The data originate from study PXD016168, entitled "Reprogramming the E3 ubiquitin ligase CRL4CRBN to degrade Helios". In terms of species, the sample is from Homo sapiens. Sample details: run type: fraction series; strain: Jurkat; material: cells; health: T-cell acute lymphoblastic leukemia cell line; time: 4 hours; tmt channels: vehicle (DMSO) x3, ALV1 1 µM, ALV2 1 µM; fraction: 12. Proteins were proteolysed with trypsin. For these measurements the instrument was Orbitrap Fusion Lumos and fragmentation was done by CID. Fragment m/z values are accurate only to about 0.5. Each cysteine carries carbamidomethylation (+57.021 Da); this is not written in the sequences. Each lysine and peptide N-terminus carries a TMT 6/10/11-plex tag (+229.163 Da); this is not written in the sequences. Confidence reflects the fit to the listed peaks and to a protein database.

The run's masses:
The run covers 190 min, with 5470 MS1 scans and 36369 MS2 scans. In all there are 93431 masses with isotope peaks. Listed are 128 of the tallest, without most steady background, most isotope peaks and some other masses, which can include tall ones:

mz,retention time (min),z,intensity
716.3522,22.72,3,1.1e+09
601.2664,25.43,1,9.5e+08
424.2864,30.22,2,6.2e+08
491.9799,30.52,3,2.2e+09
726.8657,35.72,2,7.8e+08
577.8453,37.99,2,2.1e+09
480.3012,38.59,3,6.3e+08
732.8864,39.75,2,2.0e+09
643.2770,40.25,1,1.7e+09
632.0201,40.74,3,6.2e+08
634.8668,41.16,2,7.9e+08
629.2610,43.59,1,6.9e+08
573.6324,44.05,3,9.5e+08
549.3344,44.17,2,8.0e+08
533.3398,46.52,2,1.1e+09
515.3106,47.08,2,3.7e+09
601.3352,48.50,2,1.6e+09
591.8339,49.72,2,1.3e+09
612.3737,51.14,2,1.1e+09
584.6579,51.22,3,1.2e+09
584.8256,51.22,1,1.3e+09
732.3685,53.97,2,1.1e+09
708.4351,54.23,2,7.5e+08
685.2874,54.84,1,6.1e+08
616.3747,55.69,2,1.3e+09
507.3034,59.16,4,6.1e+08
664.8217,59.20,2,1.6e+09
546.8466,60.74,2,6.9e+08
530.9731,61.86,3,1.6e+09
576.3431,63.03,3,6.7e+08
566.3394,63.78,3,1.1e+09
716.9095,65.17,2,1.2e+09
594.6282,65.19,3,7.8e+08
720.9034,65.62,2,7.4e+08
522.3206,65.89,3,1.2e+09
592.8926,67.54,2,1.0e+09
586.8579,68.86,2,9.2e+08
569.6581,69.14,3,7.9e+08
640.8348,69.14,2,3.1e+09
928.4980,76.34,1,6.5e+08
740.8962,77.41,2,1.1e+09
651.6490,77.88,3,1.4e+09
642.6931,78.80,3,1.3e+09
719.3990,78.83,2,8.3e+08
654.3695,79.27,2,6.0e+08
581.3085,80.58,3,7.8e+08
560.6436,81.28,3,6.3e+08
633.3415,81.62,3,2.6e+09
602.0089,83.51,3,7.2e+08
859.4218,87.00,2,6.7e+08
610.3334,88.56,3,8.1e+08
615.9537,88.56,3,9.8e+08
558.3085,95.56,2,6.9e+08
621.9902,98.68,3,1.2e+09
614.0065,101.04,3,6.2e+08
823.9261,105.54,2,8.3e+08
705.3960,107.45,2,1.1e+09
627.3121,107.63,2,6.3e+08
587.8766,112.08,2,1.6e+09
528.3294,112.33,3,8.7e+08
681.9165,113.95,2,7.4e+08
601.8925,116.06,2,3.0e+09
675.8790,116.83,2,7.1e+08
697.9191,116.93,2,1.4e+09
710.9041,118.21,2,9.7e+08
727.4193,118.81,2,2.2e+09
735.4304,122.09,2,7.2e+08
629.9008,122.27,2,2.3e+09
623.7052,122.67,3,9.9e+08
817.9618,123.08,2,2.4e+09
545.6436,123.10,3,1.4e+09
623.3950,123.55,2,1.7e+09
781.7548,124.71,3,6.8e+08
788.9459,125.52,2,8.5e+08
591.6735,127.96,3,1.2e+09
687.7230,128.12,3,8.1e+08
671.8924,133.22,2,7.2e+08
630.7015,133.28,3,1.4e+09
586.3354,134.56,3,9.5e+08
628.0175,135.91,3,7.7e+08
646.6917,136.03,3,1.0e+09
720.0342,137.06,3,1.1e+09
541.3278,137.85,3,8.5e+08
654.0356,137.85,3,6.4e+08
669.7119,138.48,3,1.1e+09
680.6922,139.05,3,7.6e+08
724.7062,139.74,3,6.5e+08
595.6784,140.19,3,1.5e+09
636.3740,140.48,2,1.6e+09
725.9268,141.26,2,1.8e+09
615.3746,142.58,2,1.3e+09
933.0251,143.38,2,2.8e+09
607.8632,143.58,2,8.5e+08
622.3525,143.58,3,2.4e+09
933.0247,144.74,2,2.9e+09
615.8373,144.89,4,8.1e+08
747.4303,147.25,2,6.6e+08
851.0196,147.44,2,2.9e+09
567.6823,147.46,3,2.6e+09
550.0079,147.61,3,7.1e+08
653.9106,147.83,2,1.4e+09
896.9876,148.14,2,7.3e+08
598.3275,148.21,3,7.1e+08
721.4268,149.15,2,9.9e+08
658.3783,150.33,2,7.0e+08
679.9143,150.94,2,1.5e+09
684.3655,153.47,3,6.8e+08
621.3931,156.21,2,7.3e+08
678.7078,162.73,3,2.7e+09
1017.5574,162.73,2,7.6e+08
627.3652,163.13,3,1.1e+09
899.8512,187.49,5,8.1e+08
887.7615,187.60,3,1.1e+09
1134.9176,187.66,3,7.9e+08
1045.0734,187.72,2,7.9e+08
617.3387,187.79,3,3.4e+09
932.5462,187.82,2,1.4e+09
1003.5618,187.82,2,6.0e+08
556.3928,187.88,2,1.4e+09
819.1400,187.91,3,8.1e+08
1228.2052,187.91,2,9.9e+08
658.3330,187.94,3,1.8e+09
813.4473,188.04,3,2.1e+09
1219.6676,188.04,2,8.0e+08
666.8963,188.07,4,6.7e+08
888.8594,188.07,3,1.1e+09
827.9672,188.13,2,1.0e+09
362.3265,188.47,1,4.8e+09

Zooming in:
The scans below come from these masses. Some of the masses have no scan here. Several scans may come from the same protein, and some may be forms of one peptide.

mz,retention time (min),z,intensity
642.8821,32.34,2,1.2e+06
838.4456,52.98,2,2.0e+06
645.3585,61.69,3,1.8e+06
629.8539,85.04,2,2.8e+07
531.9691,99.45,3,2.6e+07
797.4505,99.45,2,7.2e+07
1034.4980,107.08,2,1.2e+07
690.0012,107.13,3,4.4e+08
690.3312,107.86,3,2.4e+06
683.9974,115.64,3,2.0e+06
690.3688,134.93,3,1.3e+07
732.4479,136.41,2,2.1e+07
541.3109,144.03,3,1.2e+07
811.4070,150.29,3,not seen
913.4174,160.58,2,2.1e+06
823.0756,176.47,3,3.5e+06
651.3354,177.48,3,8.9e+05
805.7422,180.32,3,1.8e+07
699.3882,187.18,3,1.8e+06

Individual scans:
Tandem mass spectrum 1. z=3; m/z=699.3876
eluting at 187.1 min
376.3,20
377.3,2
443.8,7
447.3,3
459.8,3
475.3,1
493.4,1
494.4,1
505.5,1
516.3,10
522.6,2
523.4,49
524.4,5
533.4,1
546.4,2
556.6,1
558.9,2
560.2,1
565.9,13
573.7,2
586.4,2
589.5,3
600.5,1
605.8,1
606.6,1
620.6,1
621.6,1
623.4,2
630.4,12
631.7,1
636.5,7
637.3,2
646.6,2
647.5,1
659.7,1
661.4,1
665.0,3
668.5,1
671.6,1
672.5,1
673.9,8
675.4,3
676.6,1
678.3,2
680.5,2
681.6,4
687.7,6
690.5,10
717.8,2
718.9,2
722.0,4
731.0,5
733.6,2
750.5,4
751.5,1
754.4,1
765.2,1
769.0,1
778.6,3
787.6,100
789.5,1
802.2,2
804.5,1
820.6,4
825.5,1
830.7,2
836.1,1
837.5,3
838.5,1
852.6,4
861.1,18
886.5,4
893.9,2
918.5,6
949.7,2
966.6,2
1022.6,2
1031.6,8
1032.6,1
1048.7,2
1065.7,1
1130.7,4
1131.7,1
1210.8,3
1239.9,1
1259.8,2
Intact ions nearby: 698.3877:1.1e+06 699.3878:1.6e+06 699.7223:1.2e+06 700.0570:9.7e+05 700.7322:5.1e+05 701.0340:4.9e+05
Peptide: VQSMNEIVQ[Deamidated]SNLFK (confidence 95%)
Peaks accounted for: 376.3 is y1 | 377.3 is y1 isotope | 516.3 is b7²⁺ or a3 | 523.4 is y2 | 565.9 is b8²⁺ | 630.4 is b9²⁺ | 636.5 is y3 | 637.3 is y3 isotope | 665.0 is b10-H2O²⁺ | 673.9 is b10²⁺ | 675.4 is b4 | 722.0 is b11-H2O²⁺ | 731.0 is b11²⁺ | 750.5 is y4 | 751.5 is y4 isotope | 778.6 is b12-H2O²⁺ | 787.6 is b12²⁺ | 837.5 is y5 | 838.5 is y5 isotope | 861.1 is b13²⁺ | 918.5 is b6 | 949.7 is y6-NH3 | 966.6 is y6 | 1031.6 is b7 | 1032.6 is b7 isotope | 1130.7 is b8 | 1131.7 is b8 isotope

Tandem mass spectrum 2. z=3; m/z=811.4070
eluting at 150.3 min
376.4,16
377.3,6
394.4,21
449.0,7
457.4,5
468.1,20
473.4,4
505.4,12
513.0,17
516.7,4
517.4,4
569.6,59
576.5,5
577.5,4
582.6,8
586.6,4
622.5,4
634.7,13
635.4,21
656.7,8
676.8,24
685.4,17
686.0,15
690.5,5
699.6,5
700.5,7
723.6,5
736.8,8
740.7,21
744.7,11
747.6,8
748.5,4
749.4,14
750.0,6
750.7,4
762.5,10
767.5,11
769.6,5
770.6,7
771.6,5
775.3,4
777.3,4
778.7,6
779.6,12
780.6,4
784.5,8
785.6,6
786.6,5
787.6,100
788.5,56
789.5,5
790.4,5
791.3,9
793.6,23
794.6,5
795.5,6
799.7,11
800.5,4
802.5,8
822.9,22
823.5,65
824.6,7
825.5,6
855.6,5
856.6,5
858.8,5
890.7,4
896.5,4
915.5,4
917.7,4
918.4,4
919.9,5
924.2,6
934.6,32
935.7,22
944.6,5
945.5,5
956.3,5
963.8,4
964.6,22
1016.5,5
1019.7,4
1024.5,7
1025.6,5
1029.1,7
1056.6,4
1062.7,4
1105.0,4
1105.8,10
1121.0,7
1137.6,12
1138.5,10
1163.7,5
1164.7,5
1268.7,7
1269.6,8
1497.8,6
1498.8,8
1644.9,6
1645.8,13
Peptide: EDFQM[Oxidation]QLMTQFPNAEK via the M+1 peak (confidence 90%); else EDFQM[Oxidation]Q[Deamidated]LMTQFPNAEK (confidence 5%)
A deamidated peptide is hard to tell from a heavier isotope of the unmodified one.
Peaks accounted for (top candidate): 376.4 is y1 | 377.3 is y1 isotope | 394.4 is y5²⁺ | 468.1 is y6²⁺ | 505.4 is y2 | 513.0 is b6²⁺ | 569.6 is b7²⁺ | 576.5 is y3 | 582.6 is y8²⁺ | 634.7 is b8²⁺ | 685.4 is b9²⁺ | 690.5 is y4 | 749.4 is b4 or b10²⁺ | 769.6 is y5-H2O | 787.6 is y5 | 788.5 is y5 isotope | 822.9 is b11²⁺ | 896.5 is b5 | 934.6 is y6 | 935.7 is y6 isotope | 1024.5 is b6 | 1025.6 is b6 isotope | 1062.7 is y7 | 1137.6 is b7 | 1138.5 is b7 isotope | 1163.7 is y8 | 1268.7 is b8 | 1497.8 is b10 | 1644.9 is b11

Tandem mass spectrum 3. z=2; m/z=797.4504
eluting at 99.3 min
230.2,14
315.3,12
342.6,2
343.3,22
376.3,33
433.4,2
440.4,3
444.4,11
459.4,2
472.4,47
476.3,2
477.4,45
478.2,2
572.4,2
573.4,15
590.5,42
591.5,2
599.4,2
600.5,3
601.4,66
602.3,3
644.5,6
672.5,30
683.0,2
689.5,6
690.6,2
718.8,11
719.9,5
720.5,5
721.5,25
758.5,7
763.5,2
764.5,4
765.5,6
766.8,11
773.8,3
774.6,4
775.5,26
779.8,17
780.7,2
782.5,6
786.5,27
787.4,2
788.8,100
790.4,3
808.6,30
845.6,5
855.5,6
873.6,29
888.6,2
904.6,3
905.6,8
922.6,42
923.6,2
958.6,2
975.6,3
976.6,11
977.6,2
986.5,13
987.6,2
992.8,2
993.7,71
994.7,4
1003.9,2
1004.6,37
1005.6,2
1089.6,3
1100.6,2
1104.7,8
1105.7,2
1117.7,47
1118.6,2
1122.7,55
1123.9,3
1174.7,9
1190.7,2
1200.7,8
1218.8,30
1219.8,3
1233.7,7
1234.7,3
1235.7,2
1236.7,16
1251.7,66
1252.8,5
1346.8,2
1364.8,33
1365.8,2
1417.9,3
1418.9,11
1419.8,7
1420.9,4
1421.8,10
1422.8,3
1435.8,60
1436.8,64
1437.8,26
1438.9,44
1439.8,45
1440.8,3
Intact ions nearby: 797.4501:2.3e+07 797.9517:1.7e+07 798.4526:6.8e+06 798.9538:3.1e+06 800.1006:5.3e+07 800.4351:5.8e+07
Peptide: LEEANSMLTK (confidence 99%)
Peaks accounted for: 315.3 is a1 | 343.3 is b1 | 376.3 is y1 | 444.4 is a2 | 459.4 is y2-H2O | 472.4 is b2 | 477.4 is y2 | 478.2 is y2 isotope | 572.4 is y3-H2O | 573.4 is a3 or y3-NH3 | 590.5 is y3 | 591.5 is y3 isotope | 601.4 is b3 | 602.3 is b3 isotope | 644.5 is a4 | 672.5 is b4 | 721.5 is y4 | 758.5 is a5 | 786.5 is b5 | 787.4 is b5 isotope | 788.8 is prec-H2O²⁺ | 808.6 is y5 | 845.6 is a6 | 855.5 is b6-H2O | 873.6 is b6 | 904.6 is y6-H2O | 905.6 is y6-NH3 | 922.6 is y6 | 923.6 is y6 isotope | 975.6 is y7-H2O | 976.6 is y7-NH3 or a7 | 986.5 is b7-H2O | 993.7 is y7 | 994.7 is y7 isotope | 1004.6 is b7 | 1005.6 is b7 isotope | 1100.6 is b8-NH3 | 1104.7 is y8-H2O | 1117.7 is b8 | 1118.6 is b8 isotope | 1122.7 is y8 | 1123.9 is y8 isotope | 1190.7 is a9 | 1200.7 is b9-H2O | 1218.8 is b9 | 1219.8 is b9 isotope | 1233.7 is y9-H2O | 1251.7 is y9 | 1252.8 is y9 isotope

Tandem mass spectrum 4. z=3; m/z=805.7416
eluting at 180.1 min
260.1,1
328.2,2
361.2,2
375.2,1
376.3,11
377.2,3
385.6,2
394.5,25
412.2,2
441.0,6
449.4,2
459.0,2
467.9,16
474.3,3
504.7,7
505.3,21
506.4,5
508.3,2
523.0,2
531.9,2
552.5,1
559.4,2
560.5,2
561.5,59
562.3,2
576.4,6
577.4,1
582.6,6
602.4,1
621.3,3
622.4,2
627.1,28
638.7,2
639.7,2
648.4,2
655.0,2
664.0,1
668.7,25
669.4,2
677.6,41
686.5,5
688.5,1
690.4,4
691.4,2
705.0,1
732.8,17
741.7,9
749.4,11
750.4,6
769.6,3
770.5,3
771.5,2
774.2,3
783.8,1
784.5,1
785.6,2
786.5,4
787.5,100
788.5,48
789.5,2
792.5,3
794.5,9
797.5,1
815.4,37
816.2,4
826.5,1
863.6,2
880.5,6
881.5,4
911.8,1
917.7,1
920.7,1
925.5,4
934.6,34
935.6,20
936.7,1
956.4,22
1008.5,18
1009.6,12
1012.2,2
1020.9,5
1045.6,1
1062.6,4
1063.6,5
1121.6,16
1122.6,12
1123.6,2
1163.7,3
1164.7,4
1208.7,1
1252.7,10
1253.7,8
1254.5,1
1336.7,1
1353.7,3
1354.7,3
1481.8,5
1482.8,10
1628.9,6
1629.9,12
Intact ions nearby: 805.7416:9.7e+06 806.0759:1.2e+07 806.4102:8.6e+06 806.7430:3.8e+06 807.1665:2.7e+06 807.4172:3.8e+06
Peptide: EDFQMQLMTQFPNAEK (confidence 99%)
Peaks accounted for: 376.3 is y1 | 377.2 is y1 isotope | 394.5 is y5²⁺ | 467.9 is y6²⁺ | 474.3 is b2 | 505.3 is y2 | 506.4 is y2 isotope | 561.5 is b7²⁺ | 576.4 is y3 | 577.4 is y3 isotope | 582.6 is y8²⁺ | 621.3 is b3 | 627.1 is b8²⁺ | 677.6 is b9²⁺ | 690.4 is y4 | 691.4 is y4 isotope | 741.7 is b10²⁺ | 749.4 is b4 | 750.4 is b4 isotope | 787.5 is y5 | 788.5 is y5 isotope | 815.4 is b11²⁺ | 880.5 is b5 | 934.6 is y6 | 935.6 is y6 isotope | 956.4 is b14²⁺ | 1008.5 is b6 | 1009.6 is b6 isotope | 1062.6 is y7 | 1121.6 is b7 | 1122.6 is b7 isotope | 1163.7 is y8 | 1252.7 is b8 | 1253.7 is b8 isotope | 1353.7 is b9 | 1354.7 is b9 isotope | 1481.8 is b10 | 1628.9 is b11

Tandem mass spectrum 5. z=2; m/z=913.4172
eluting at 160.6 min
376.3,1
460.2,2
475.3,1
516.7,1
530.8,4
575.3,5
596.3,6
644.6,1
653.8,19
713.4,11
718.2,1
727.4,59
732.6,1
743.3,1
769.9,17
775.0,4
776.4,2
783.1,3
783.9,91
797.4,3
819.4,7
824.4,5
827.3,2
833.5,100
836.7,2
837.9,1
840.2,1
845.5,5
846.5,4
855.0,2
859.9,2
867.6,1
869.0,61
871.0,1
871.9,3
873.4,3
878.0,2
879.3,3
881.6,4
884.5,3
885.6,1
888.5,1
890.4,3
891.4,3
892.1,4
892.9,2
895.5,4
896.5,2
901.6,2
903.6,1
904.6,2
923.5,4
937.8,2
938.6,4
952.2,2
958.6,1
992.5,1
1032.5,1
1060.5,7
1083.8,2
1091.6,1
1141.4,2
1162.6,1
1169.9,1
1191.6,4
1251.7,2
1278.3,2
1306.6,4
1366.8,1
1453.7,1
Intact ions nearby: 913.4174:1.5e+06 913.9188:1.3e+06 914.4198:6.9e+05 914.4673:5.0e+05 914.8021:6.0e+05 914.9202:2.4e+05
Peptide: DDDSNFHMDFIVAA (confidence 99%)
Peaks accounted for: 530.8 is b7²⁺ | 575.3 is b3 | 596.3 is b8²⁺ | 653.8 is b9²⁺ | 727.4 is b10²⁺ | 776.4 is b5 | 783.9 is b11²⁺ | 833.5 is b12²⁺ | 869.0 is b13²⁺ | 895.5 is a6 | 904.6 is prec-H2O²⁺ | 923.5 is b6 | 1060.5 is b7 | 1191.6 is b8 | 1251.7 is y11 | 1306.6 is b9 | 1453.7 is b10

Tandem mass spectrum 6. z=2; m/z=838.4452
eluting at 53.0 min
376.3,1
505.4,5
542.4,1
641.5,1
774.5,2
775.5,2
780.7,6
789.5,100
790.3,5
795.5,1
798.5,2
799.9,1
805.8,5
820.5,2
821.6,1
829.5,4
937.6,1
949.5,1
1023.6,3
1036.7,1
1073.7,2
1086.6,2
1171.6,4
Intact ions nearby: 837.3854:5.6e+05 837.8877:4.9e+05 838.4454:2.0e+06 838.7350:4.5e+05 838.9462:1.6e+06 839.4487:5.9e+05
Peptide: RSS[Phospho]VVFADEK (confidence 45%); else RS[Phospho]SVVFADEK (confidence 40%); else other (confidence 15%)
Same sequence; the site is what is uncertain.
Peaks accounted for (top candidate): 376.3 is y1 | 505.4 is y2 | 542.4 is b3-H3PO4 | 641.5 is b4-H3PO4 | 789.5 is prec-H3PO4²⁺ | 829.5 is prec-H2O²⁺ | 1073.7 is b8-H3PO4 | 1171.6 is b8

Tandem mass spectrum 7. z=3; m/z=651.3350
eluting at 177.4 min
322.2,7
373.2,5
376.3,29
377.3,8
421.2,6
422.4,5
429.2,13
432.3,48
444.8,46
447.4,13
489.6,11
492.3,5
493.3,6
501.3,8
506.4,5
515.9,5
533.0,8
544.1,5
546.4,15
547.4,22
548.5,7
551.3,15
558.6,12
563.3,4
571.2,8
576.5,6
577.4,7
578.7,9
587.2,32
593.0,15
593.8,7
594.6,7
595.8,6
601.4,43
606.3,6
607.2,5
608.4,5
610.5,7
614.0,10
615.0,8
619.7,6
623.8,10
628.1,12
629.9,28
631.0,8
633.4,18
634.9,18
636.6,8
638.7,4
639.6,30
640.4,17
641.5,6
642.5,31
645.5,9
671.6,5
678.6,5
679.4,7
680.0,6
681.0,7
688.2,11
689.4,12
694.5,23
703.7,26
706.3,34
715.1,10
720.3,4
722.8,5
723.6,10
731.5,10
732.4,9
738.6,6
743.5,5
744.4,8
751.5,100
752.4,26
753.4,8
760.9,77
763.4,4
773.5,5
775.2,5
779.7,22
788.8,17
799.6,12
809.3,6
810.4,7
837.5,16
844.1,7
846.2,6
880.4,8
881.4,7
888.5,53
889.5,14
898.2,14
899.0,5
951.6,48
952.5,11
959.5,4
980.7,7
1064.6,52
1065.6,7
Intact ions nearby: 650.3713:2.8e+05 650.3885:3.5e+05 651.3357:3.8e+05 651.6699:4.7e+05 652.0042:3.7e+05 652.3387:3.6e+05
Peptide: FESLMNIHGFDLGSR (confidence 99%)
Peaks accounted for: 376.3 is y7²⁺ | 432.3 is y4 | 444.8 is y8²⁺ | 501.3 is y9²⁺ | 506.4 is b2 | 547.4 is y5 | 548.5 is y5 isotope | 558.6 is y10²⁺ | 601.4 is b8²⁺ | 623.8 is y11²⁺ | 629.9 is b9²⁺ | 645.5 is prec-H2O³⁺ | 694.5 is y6 or b10-H2O²⁺ | 703.7 is b10²⁺ | 715.1 is y13-H2O²⁺ | 751.5 is y7 | 752.4 is y7 isotope | 760.9 is b11²⁺ | 837.5 is b5 | 888.5 is y8 | 951.6 is b6 | 952.5 is b6 isotope | 1064.6 is b7 | 1065.6 is b7 isotope

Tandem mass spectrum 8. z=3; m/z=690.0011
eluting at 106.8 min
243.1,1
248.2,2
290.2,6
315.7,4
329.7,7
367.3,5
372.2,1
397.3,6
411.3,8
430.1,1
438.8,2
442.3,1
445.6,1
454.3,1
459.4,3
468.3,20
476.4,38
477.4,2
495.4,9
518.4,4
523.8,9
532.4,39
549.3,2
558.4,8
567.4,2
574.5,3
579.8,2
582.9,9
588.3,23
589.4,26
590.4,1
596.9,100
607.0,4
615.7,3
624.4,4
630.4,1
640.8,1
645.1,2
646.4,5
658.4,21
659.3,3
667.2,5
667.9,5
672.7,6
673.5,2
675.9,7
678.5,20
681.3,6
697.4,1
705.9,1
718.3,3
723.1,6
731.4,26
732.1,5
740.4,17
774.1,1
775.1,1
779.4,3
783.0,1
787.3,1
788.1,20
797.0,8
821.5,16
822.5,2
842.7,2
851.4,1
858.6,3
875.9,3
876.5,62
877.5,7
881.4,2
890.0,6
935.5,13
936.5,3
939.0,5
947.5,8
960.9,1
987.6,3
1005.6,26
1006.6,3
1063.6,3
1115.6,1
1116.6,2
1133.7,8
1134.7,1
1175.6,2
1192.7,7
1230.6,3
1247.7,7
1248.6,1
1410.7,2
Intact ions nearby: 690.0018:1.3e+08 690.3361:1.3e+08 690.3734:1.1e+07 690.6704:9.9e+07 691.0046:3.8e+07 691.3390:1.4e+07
Peptide: HQYYNQEWTLWDR (confidence 99%)
Peaks accounted for: 290.2 is y2 | 329.7 is b3²⁺ | 367.3 is b1 | 411.3 is b4²⁺ | 438.8 is y6²⁺ | 468.3 is b5²⁺ | 476.4 is y3 | 495.4 is b2 | 532.4 is b6²⁺ | 558.4 is y8-H2O²⁺ | 567.4 is y8²⁺ | 589.4 is y4 | 590.4 is y4 isotope | 596.9 is b7²⁺ | 624.4 is y9²⁺ | 658.4 is b3 | 659.3 is b3 isotope | 731.4 is b9-H2O²⁺ | 740.4 is b9²⁺ | 797.0 is b10²⁺ | 821.5 is b4 | 822.5 is b4 isotope | 876.5 is y6 | 877.5 is y6 isotope | 890.0 is b11²⁺ | 935.5 is b5 | 936.5 is b5 isotope | 947.5 is b12²⁺ | 987.6 is y7-H2O | 1005.6 is y7 | 1006.6 is y7 isotope | 1063.6 is b6 | 1116.6 is y8-NH3 | 1133.7 is y8 | 1134.7 is y8 isotope | 1192.7 is b7 | 1230.6 is y9-NH3 | 1247.7 is y9 | 1248.6 is y9 isotope | 1410.7 is y10

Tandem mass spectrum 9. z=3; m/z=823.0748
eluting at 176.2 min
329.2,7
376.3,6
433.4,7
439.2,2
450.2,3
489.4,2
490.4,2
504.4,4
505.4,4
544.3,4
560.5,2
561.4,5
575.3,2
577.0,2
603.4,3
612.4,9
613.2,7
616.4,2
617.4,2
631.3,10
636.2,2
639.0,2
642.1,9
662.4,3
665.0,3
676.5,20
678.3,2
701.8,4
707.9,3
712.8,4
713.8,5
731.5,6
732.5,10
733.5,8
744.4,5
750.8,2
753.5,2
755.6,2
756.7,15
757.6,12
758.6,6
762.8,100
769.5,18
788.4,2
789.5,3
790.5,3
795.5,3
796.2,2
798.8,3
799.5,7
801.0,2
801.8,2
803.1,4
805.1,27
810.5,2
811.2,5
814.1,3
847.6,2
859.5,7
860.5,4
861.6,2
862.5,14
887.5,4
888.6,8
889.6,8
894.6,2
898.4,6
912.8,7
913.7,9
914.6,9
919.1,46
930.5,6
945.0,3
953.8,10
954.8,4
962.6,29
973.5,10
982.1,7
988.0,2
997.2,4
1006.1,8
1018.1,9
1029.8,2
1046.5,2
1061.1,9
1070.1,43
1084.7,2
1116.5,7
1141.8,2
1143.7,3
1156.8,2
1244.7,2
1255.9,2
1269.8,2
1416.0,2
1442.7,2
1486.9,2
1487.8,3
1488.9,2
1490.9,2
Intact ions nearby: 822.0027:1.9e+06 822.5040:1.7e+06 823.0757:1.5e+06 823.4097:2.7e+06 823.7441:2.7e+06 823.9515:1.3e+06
Peptide: AVTLHDQGTAQWADLSSQFY (confidence 99%)
Peaks accounted for: 329.2 is y2 | 544.3 is y4 | 612.4 is b10²⁺ | 631.3 is y5 | 676.5 is b11²⁺ | 744.4 is y6 | 769.5 is b12²⁺ | 805.1 is b13²⁺ | 859.5 is y7 | 860.5 is y7 isotope | 862.5 is b14²⁺ | 919.1 is b15²⁺ | 930.5 is y8 | 953.8 is b16-H2O²⁺ | 962.6 is b16²⁺ | 1006.1 is b17²⁺ | 1061.1 is b18-H2O²⁺ | 1070.1 is b18²⁺ | 1116.5 is y9 | 1143.7 is b19²⁺ | 1244.7 is y10

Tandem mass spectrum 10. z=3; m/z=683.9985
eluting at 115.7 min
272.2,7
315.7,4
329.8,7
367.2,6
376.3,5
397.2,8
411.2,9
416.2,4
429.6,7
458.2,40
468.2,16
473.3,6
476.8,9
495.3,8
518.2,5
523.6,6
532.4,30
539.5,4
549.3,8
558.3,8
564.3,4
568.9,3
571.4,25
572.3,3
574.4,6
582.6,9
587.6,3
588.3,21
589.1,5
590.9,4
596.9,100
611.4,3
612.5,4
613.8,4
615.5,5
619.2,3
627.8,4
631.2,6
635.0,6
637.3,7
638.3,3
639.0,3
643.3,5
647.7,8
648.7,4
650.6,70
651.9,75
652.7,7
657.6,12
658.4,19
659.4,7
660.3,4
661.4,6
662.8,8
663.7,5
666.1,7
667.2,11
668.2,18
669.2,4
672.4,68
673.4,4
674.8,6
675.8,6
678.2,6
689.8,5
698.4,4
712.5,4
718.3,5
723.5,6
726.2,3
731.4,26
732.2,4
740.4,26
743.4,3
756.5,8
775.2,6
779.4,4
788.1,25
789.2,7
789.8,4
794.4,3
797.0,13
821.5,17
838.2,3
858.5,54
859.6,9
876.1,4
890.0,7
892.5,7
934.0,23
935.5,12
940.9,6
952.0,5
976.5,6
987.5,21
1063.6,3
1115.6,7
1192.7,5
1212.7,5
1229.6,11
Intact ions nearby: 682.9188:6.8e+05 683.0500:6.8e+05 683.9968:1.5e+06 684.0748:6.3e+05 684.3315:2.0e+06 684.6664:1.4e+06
Compared with scan 8, the neutral mass is about 18.01 Da lighter. Shared peaks include that scan's b5²⁺, b6, b6²⁺, b7, b7²⁺, b9²⁺, b10²⁺ and b11²⁺. Moved by the same mass: scan 8's y2 to 272.2, y3 to 458.2, y4 to 571.4, y6 to 858.5, y7 to 987.5.
Peptide: HQYYNQEWTLWD[Dehydrated]R (confidence 85%); else other (confidence 15%)
Peaks accounted for: 272.2 is y2 | 367.2 is b1 | 411.2 is b4²⁺ | 458.2 is y3 | 468.2 is b5²⁺ | 495.3 is b2 | 532.4 is b6²⁺ | 571.4 is y4 | 572.3 is y4 isotope | 596.9 is b7²⁺ | 615.5 is y9²⁺ | 658.4 is b3 | 659.4 is b3 isotope | 672.4 is y5 | 673.4 is y5 isotope | 731.4 is b9-H2O²⁺ | 740.4 is b9²⁺ | 788.1 is b10-H2O²⁺ | 797.0 is b10²⁺ | 821.5 is b4 | 858.5 is y6 | 859.6 is y6 isotope | 890.0 is b11²⁺ | 935.5 is b5 | 987.5 is y7 | 1063.6 is b6 | 1115.6 is y8 | 1192.7 is b7 | 1229.6 is y9

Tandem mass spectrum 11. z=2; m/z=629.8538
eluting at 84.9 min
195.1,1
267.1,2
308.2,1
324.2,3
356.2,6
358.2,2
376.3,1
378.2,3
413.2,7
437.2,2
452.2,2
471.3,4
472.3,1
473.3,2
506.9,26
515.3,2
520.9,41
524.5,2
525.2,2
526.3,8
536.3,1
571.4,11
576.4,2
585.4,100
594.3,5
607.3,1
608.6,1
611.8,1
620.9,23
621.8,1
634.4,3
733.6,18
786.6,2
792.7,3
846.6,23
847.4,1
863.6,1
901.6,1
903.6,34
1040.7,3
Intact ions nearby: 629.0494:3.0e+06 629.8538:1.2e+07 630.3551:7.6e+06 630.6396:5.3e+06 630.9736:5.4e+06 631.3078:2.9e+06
Peptide: QLYVLGHEA (confidence 99%)
Peaks accounted for: 356.2 is y3 | 358.2 is b1 | 413.2 is y4 | 471.3 is b2 | 472.3 is b2 isotope | 520.9 is b7²⁺ | 526.3 is y5 | 585.4 is b8²⁺ | 620.9 is prec-H2O²⁺ | 634.4 is b3 | 733.6 is b4 | 846.6 is b5 | 847.4 is b5 isotope | 903.6 is b6 | 1040.7 is b7

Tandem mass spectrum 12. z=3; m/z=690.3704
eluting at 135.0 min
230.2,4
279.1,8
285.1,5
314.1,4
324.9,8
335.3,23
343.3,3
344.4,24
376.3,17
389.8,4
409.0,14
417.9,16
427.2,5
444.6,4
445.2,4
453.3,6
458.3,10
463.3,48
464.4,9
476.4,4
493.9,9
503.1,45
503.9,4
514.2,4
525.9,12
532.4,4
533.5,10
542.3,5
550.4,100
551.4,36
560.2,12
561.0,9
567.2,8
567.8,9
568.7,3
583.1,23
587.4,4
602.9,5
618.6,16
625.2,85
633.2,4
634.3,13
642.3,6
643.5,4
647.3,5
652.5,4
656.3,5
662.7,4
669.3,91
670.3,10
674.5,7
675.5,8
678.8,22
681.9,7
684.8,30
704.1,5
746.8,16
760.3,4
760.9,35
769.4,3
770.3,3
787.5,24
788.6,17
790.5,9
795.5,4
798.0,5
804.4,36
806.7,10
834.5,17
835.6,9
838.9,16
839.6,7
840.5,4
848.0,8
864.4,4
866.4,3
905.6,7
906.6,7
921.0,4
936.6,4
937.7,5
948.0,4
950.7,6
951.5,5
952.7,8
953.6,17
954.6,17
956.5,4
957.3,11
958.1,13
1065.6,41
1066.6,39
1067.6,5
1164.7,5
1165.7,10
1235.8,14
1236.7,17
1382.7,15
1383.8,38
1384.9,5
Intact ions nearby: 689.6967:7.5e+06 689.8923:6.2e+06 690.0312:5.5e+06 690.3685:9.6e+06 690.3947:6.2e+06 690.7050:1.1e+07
Peptide: LDESIYDVAFHSSK (confidence 99%)
Peaks accounted for: 343.3 is b1 | 344.4 is y4²⁺ | 376.3 is y1 | 417.9 is y5²⁺ | 453.3 is y6²⁺ | 458.3 is b2 | 463.3 is y2 | 464.4 is y2 isotope | 493.9 is y7-H2O²⁺ | 503.1 is y7²⁺ | 532.4 is y3-H2O | 533.5 is b7²⁺ or y3-NH3 | 550.4 is y3 | 551.4 is y3 isotope | 560.2 is y8²⁺ | 583.1 is b8²⁺ | 587.4 is b3 | 618.6 is b9²⁺ | 674.5 is b4 | 684.8 is prec-H2O³⁺ | 760.9 is b11²⁺ | 787.5 is b5 | 806.7 is y12²⁺ | 834.5 is y5 | 835.6 is y5 isotope | 905.6 is y6 | 950.7 is b6 | 1065.6 is b7 | 1164.7 is b8 | 1235.8 is b9 | 1382.7 is b10

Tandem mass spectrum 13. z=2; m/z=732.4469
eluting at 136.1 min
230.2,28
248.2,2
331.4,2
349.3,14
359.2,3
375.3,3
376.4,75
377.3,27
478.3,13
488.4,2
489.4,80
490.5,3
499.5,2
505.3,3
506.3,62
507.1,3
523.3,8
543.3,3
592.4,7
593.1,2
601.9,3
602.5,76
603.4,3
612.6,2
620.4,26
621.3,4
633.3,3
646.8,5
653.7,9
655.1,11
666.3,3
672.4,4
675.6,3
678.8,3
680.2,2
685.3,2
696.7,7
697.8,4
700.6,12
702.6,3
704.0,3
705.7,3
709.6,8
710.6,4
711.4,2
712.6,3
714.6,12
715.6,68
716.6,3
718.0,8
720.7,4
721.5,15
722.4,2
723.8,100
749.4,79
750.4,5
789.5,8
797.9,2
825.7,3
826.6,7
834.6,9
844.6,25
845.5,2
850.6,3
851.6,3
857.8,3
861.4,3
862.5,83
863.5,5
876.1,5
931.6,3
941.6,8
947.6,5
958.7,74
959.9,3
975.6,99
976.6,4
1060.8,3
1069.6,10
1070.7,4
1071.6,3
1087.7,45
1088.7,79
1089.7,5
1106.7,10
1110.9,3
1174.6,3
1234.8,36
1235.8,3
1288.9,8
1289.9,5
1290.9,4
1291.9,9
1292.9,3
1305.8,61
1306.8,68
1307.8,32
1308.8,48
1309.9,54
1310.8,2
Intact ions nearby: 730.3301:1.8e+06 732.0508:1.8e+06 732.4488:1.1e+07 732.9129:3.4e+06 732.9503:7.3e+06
Peptide: FENEIILK (confidence 99%)
Peaks accounted for: 349.3 is a1 | 376.4 is y1 | 377.3 is b1 | 478.3 is a2 | 488.4 is b2-H2O | 489.4 is y2 | 490.5 is y2 isotope | 506.3 is b2 | 592.4 is a3 | 602.5 is y3 | 620.4 is b3 | 621.3 is b3 isotope | 715.6 is y4 | 716.6 is y4 isotope | 721.5 is a4 | 723.8 is prec-H2O²⁺ | 749.4 is b4 | 750.4 is b4 isotope | 826.6 is y5-H2O | 834.6 is a5 | 844.6 is y5 | 862.5 is b5 | 863.5 is b5 isotope | 947.6 is a6 | 958.7 is y6 | 975.6 is b6 | 976.6 is b6 isotope | 1087.7 is y7 | 1088.7 is b7 | 1089.7 is b7 isotope

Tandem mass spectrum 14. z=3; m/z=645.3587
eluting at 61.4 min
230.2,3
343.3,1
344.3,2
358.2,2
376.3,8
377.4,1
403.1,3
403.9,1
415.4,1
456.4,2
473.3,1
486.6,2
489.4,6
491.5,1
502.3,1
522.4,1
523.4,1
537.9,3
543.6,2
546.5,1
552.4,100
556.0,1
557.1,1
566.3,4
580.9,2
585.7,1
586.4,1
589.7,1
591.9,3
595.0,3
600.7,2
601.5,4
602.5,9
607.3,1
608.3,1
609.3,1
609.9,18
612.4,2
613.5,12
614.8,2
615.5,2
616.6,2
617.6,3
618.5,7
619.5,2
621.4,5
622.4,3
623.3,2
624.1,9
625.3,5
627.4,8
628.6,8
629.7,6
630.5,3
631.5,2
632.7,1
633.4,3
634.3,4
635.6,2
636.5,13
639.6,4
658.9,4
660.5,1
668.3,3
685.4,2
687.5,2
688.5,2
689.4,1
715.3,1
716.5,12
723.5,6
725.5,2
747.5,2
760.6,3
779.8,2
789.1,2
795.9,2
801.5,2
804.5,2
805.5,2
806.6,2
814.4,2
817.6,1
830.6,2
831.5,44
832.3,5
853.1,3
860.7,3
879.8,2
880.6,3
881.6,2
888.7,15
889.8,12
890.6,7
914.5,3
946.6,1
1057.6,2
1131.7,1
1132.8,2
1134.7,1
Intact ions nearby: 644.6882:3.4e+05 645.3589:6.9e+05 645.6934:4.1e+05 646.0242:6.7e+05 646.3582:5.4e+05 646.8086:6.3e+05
Peptide: NASVDDSRLEELK (confidence 99%)
Peaks accounted for: 376.3 is y1 | 377.4 is y1 isotope | 489.4 is y2 | 537.9 is b8²⁺ | 552.4 is y7²⁺ | 609.9 is y8²⁺ | 618.5 is y3 | 619.5 is y3 isotope | 716.5 is b5 | 723.5 is b11²⁺ | 747.5 is y4 | 760.6 is y11²⁺ | 831.5 is b6 | 832.3 is b6 isotope | 860.7 is y5

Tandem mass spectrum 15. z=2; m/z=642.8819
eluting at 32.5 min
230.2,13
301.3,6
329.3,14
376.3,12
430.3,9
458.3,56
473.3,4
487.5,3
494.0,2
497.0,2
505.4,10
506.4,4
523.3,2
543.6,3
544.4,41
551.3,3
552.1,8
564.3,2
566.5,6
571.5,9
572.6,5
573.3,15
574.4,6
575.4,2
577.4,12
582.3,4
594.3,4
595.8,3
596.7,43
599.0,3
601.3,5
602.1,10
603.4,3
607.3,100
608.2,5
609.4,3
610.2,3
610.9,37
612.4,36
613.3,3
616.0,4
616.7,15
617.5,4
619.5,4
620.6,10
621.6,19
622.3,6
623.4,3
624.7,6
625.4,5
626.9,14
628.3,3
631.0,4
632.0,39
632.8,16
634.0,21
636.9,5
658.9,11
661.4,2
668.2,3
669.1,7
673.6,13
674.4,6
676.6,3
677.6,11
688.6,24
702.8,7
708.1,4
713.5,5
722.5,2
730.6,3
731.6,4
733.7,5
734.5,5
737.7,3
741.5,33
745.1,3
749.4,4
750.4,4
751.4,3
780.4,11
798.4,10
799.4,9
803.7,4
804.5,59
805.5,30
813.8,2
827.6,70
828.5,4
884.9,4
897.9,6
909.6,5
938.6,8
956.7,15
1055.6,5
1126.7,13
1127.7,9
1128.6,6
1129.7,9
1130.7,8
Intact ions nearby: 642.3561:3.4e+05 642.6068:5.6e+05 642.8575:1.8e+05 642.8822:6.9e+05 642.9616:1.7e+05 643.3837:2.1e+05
Peptide: VEPGEPAK (confidence 98%)
Peaks accounted for: 301.3 is a1 | 329.3 is b1 | 376.3 is y1 | 430.3 is a2 or y2-NH3 | 458.3 is b2 | 544.4 is y3 | 612.4 is b4 | 613.3 is b4 isotope | 634.0 is prec-H2O²⁺ | 673.6 is y4 | 674.4 is y4 isotope | 730.6 is y5 | 741.5 is b5 | 827.6 is y6 | 828.5 is y6 isotope | 909.6 is b7 | 938.6 is y7-H2O | 956.7 is y7

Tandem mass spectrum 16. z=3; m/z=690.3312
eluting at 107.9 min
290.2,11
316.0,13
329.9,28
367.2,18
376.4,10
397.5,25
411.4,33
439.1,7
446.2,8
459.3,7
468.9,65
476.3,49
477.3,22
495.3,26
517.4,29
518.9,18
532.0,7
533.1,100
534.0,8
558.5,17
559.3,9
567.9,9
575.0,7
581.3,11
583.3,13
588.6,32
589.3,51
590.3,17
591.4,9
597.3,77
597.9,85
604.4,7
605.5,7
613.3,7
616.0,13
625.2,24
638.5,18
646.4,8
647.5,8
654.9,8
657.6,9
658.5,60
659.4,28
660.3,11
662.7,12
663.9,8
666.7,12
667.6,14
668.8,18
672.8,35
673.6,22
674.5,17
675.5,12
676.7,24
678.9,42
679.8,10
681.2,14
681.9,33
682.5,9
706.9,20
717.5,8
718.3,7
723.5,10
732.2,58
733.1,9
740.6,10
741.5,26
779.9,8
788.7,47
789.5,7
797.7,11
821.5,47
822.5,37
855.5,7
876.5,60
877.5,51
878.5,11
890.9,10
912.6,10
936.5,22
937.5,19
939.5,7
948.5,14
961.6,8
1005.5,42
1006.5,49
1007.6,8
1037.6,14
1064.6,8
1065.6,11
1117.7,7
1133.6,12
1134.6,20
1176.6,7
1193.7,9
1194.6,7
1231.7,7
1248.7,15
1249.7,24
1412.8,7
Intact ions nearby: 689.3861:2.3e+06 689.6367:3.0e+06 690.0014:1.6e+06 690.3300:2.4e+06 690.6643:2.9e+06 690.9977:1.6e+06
Compared with scan 8, this peptide measures about 0.99 Da heavier. The peaks in common include that scan's b7²⁺, y2, y3, y4, y6, y6²⁺, y7 and y8.
Peptide: HQYYN[Deamidated]QEWTLWDR (confidence 90%); else HQYYNQ[Deamidated]EWTLWDR (confidence 10%)
Same sequence; the site is what is uncertain.
Peaks accounted for (top candidate): 290.2 is y2 | 329.9 is b3²⁺ | 411.4 is b4²⁺ | 439.1 is y6²⁺ | 459.3 is y3-NH3 | 468.9 is b5²⁺ | 476.3 is y3 | 495.3 is b2 | 533.1 is b6²⁺ | 558.5 is y8-H2O²⁺ | 589.3 is y4 | 590.3 is y4 isotope | 597.3 is b7²⁺ | 658.5 is b3 | 659.4 is b3 isotope | 797.7 is b10²⁺ | 821.5 is b4 | 876.5 is y6 | 936.5 is b5 | 1005.5 is y7 | 1064.6 is b6 | 1133.6 is y8 | 1176.6 is b7-NH3 | 1193.7 is b7 | 1194.6 is b7 isotope | 1248.7 is y9

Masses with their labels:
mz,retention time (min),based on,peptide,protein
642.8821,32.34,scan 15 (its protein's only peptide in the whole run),VEPGEPAK,C1orf52 (rests on one peptide)
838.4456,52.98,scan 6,RSS[Phospho]VVFADEK (only a guess),"DOCK2, if the peptide is right"
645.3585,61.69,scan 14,NASVDDSRLEELK,UBA1
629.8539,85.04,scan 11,QLYVLGHEA,UBA1
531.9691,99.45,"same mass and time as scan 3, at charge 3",LEEANSMLTK,ROCK1
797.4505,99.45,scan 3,LEEANSMLTK,ROCK1
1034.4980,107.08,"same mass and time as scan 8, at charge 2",HQYYNQEWTLWDR,UBA1
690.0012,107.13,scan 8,HQYYNQEWTLWDR,UBA1
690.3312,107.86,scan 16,HQYYN[Deamidated]QEWTLWDR (site uncertain),UBA1
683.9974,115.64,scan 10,HQYYNQEWTLWD[Dehydrated]R,UBA1
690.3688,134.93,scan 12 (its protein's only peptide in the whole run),LDESIYDVAFHSSK,STRN3 (rests on one peptide)
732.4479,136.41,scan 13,FENEIILK,DOCK2
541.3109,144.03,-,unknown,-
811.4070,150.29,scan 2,EDFQM[Oxidation]QLMTQFPNAEK via the M+1 peak,DOCK2
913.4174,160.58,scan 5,DDDSNFHMDFIVAA,UBA1
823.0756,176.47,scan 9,AVTLHDQGTAQWADLSSQFY,UBA1
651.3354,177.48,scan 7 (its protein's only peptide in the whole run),FESLMNIHGFDLGSR,MAPK6 (rests on one peptide)
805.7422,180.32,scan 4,EDFQMQLMTQFPNAEK,DOCK2
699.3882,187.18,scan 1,VQSMNEIVQ[Deamidated]SNLFK,DOCK2

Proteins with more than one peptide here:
- Scans 1, 2, 4 and 13: 3 peptides of Dedicator of cytokinesis protein 2 (DOCK2, Q92608). These scans cover residues 836-849, 1128-1135 and 1372-1387 of its 1830 residues. Scan 6 may belong here too.
- Scans 5, 8, 9, 10, 11, 14 and 16: 5 peptides of Ubiquitin-like modifier-activating enzyme 1 (UBA1, P22314). These scans cover residues 58-66, 98-117, 818-830, 852-865 and 945-957 of its 1058 residues.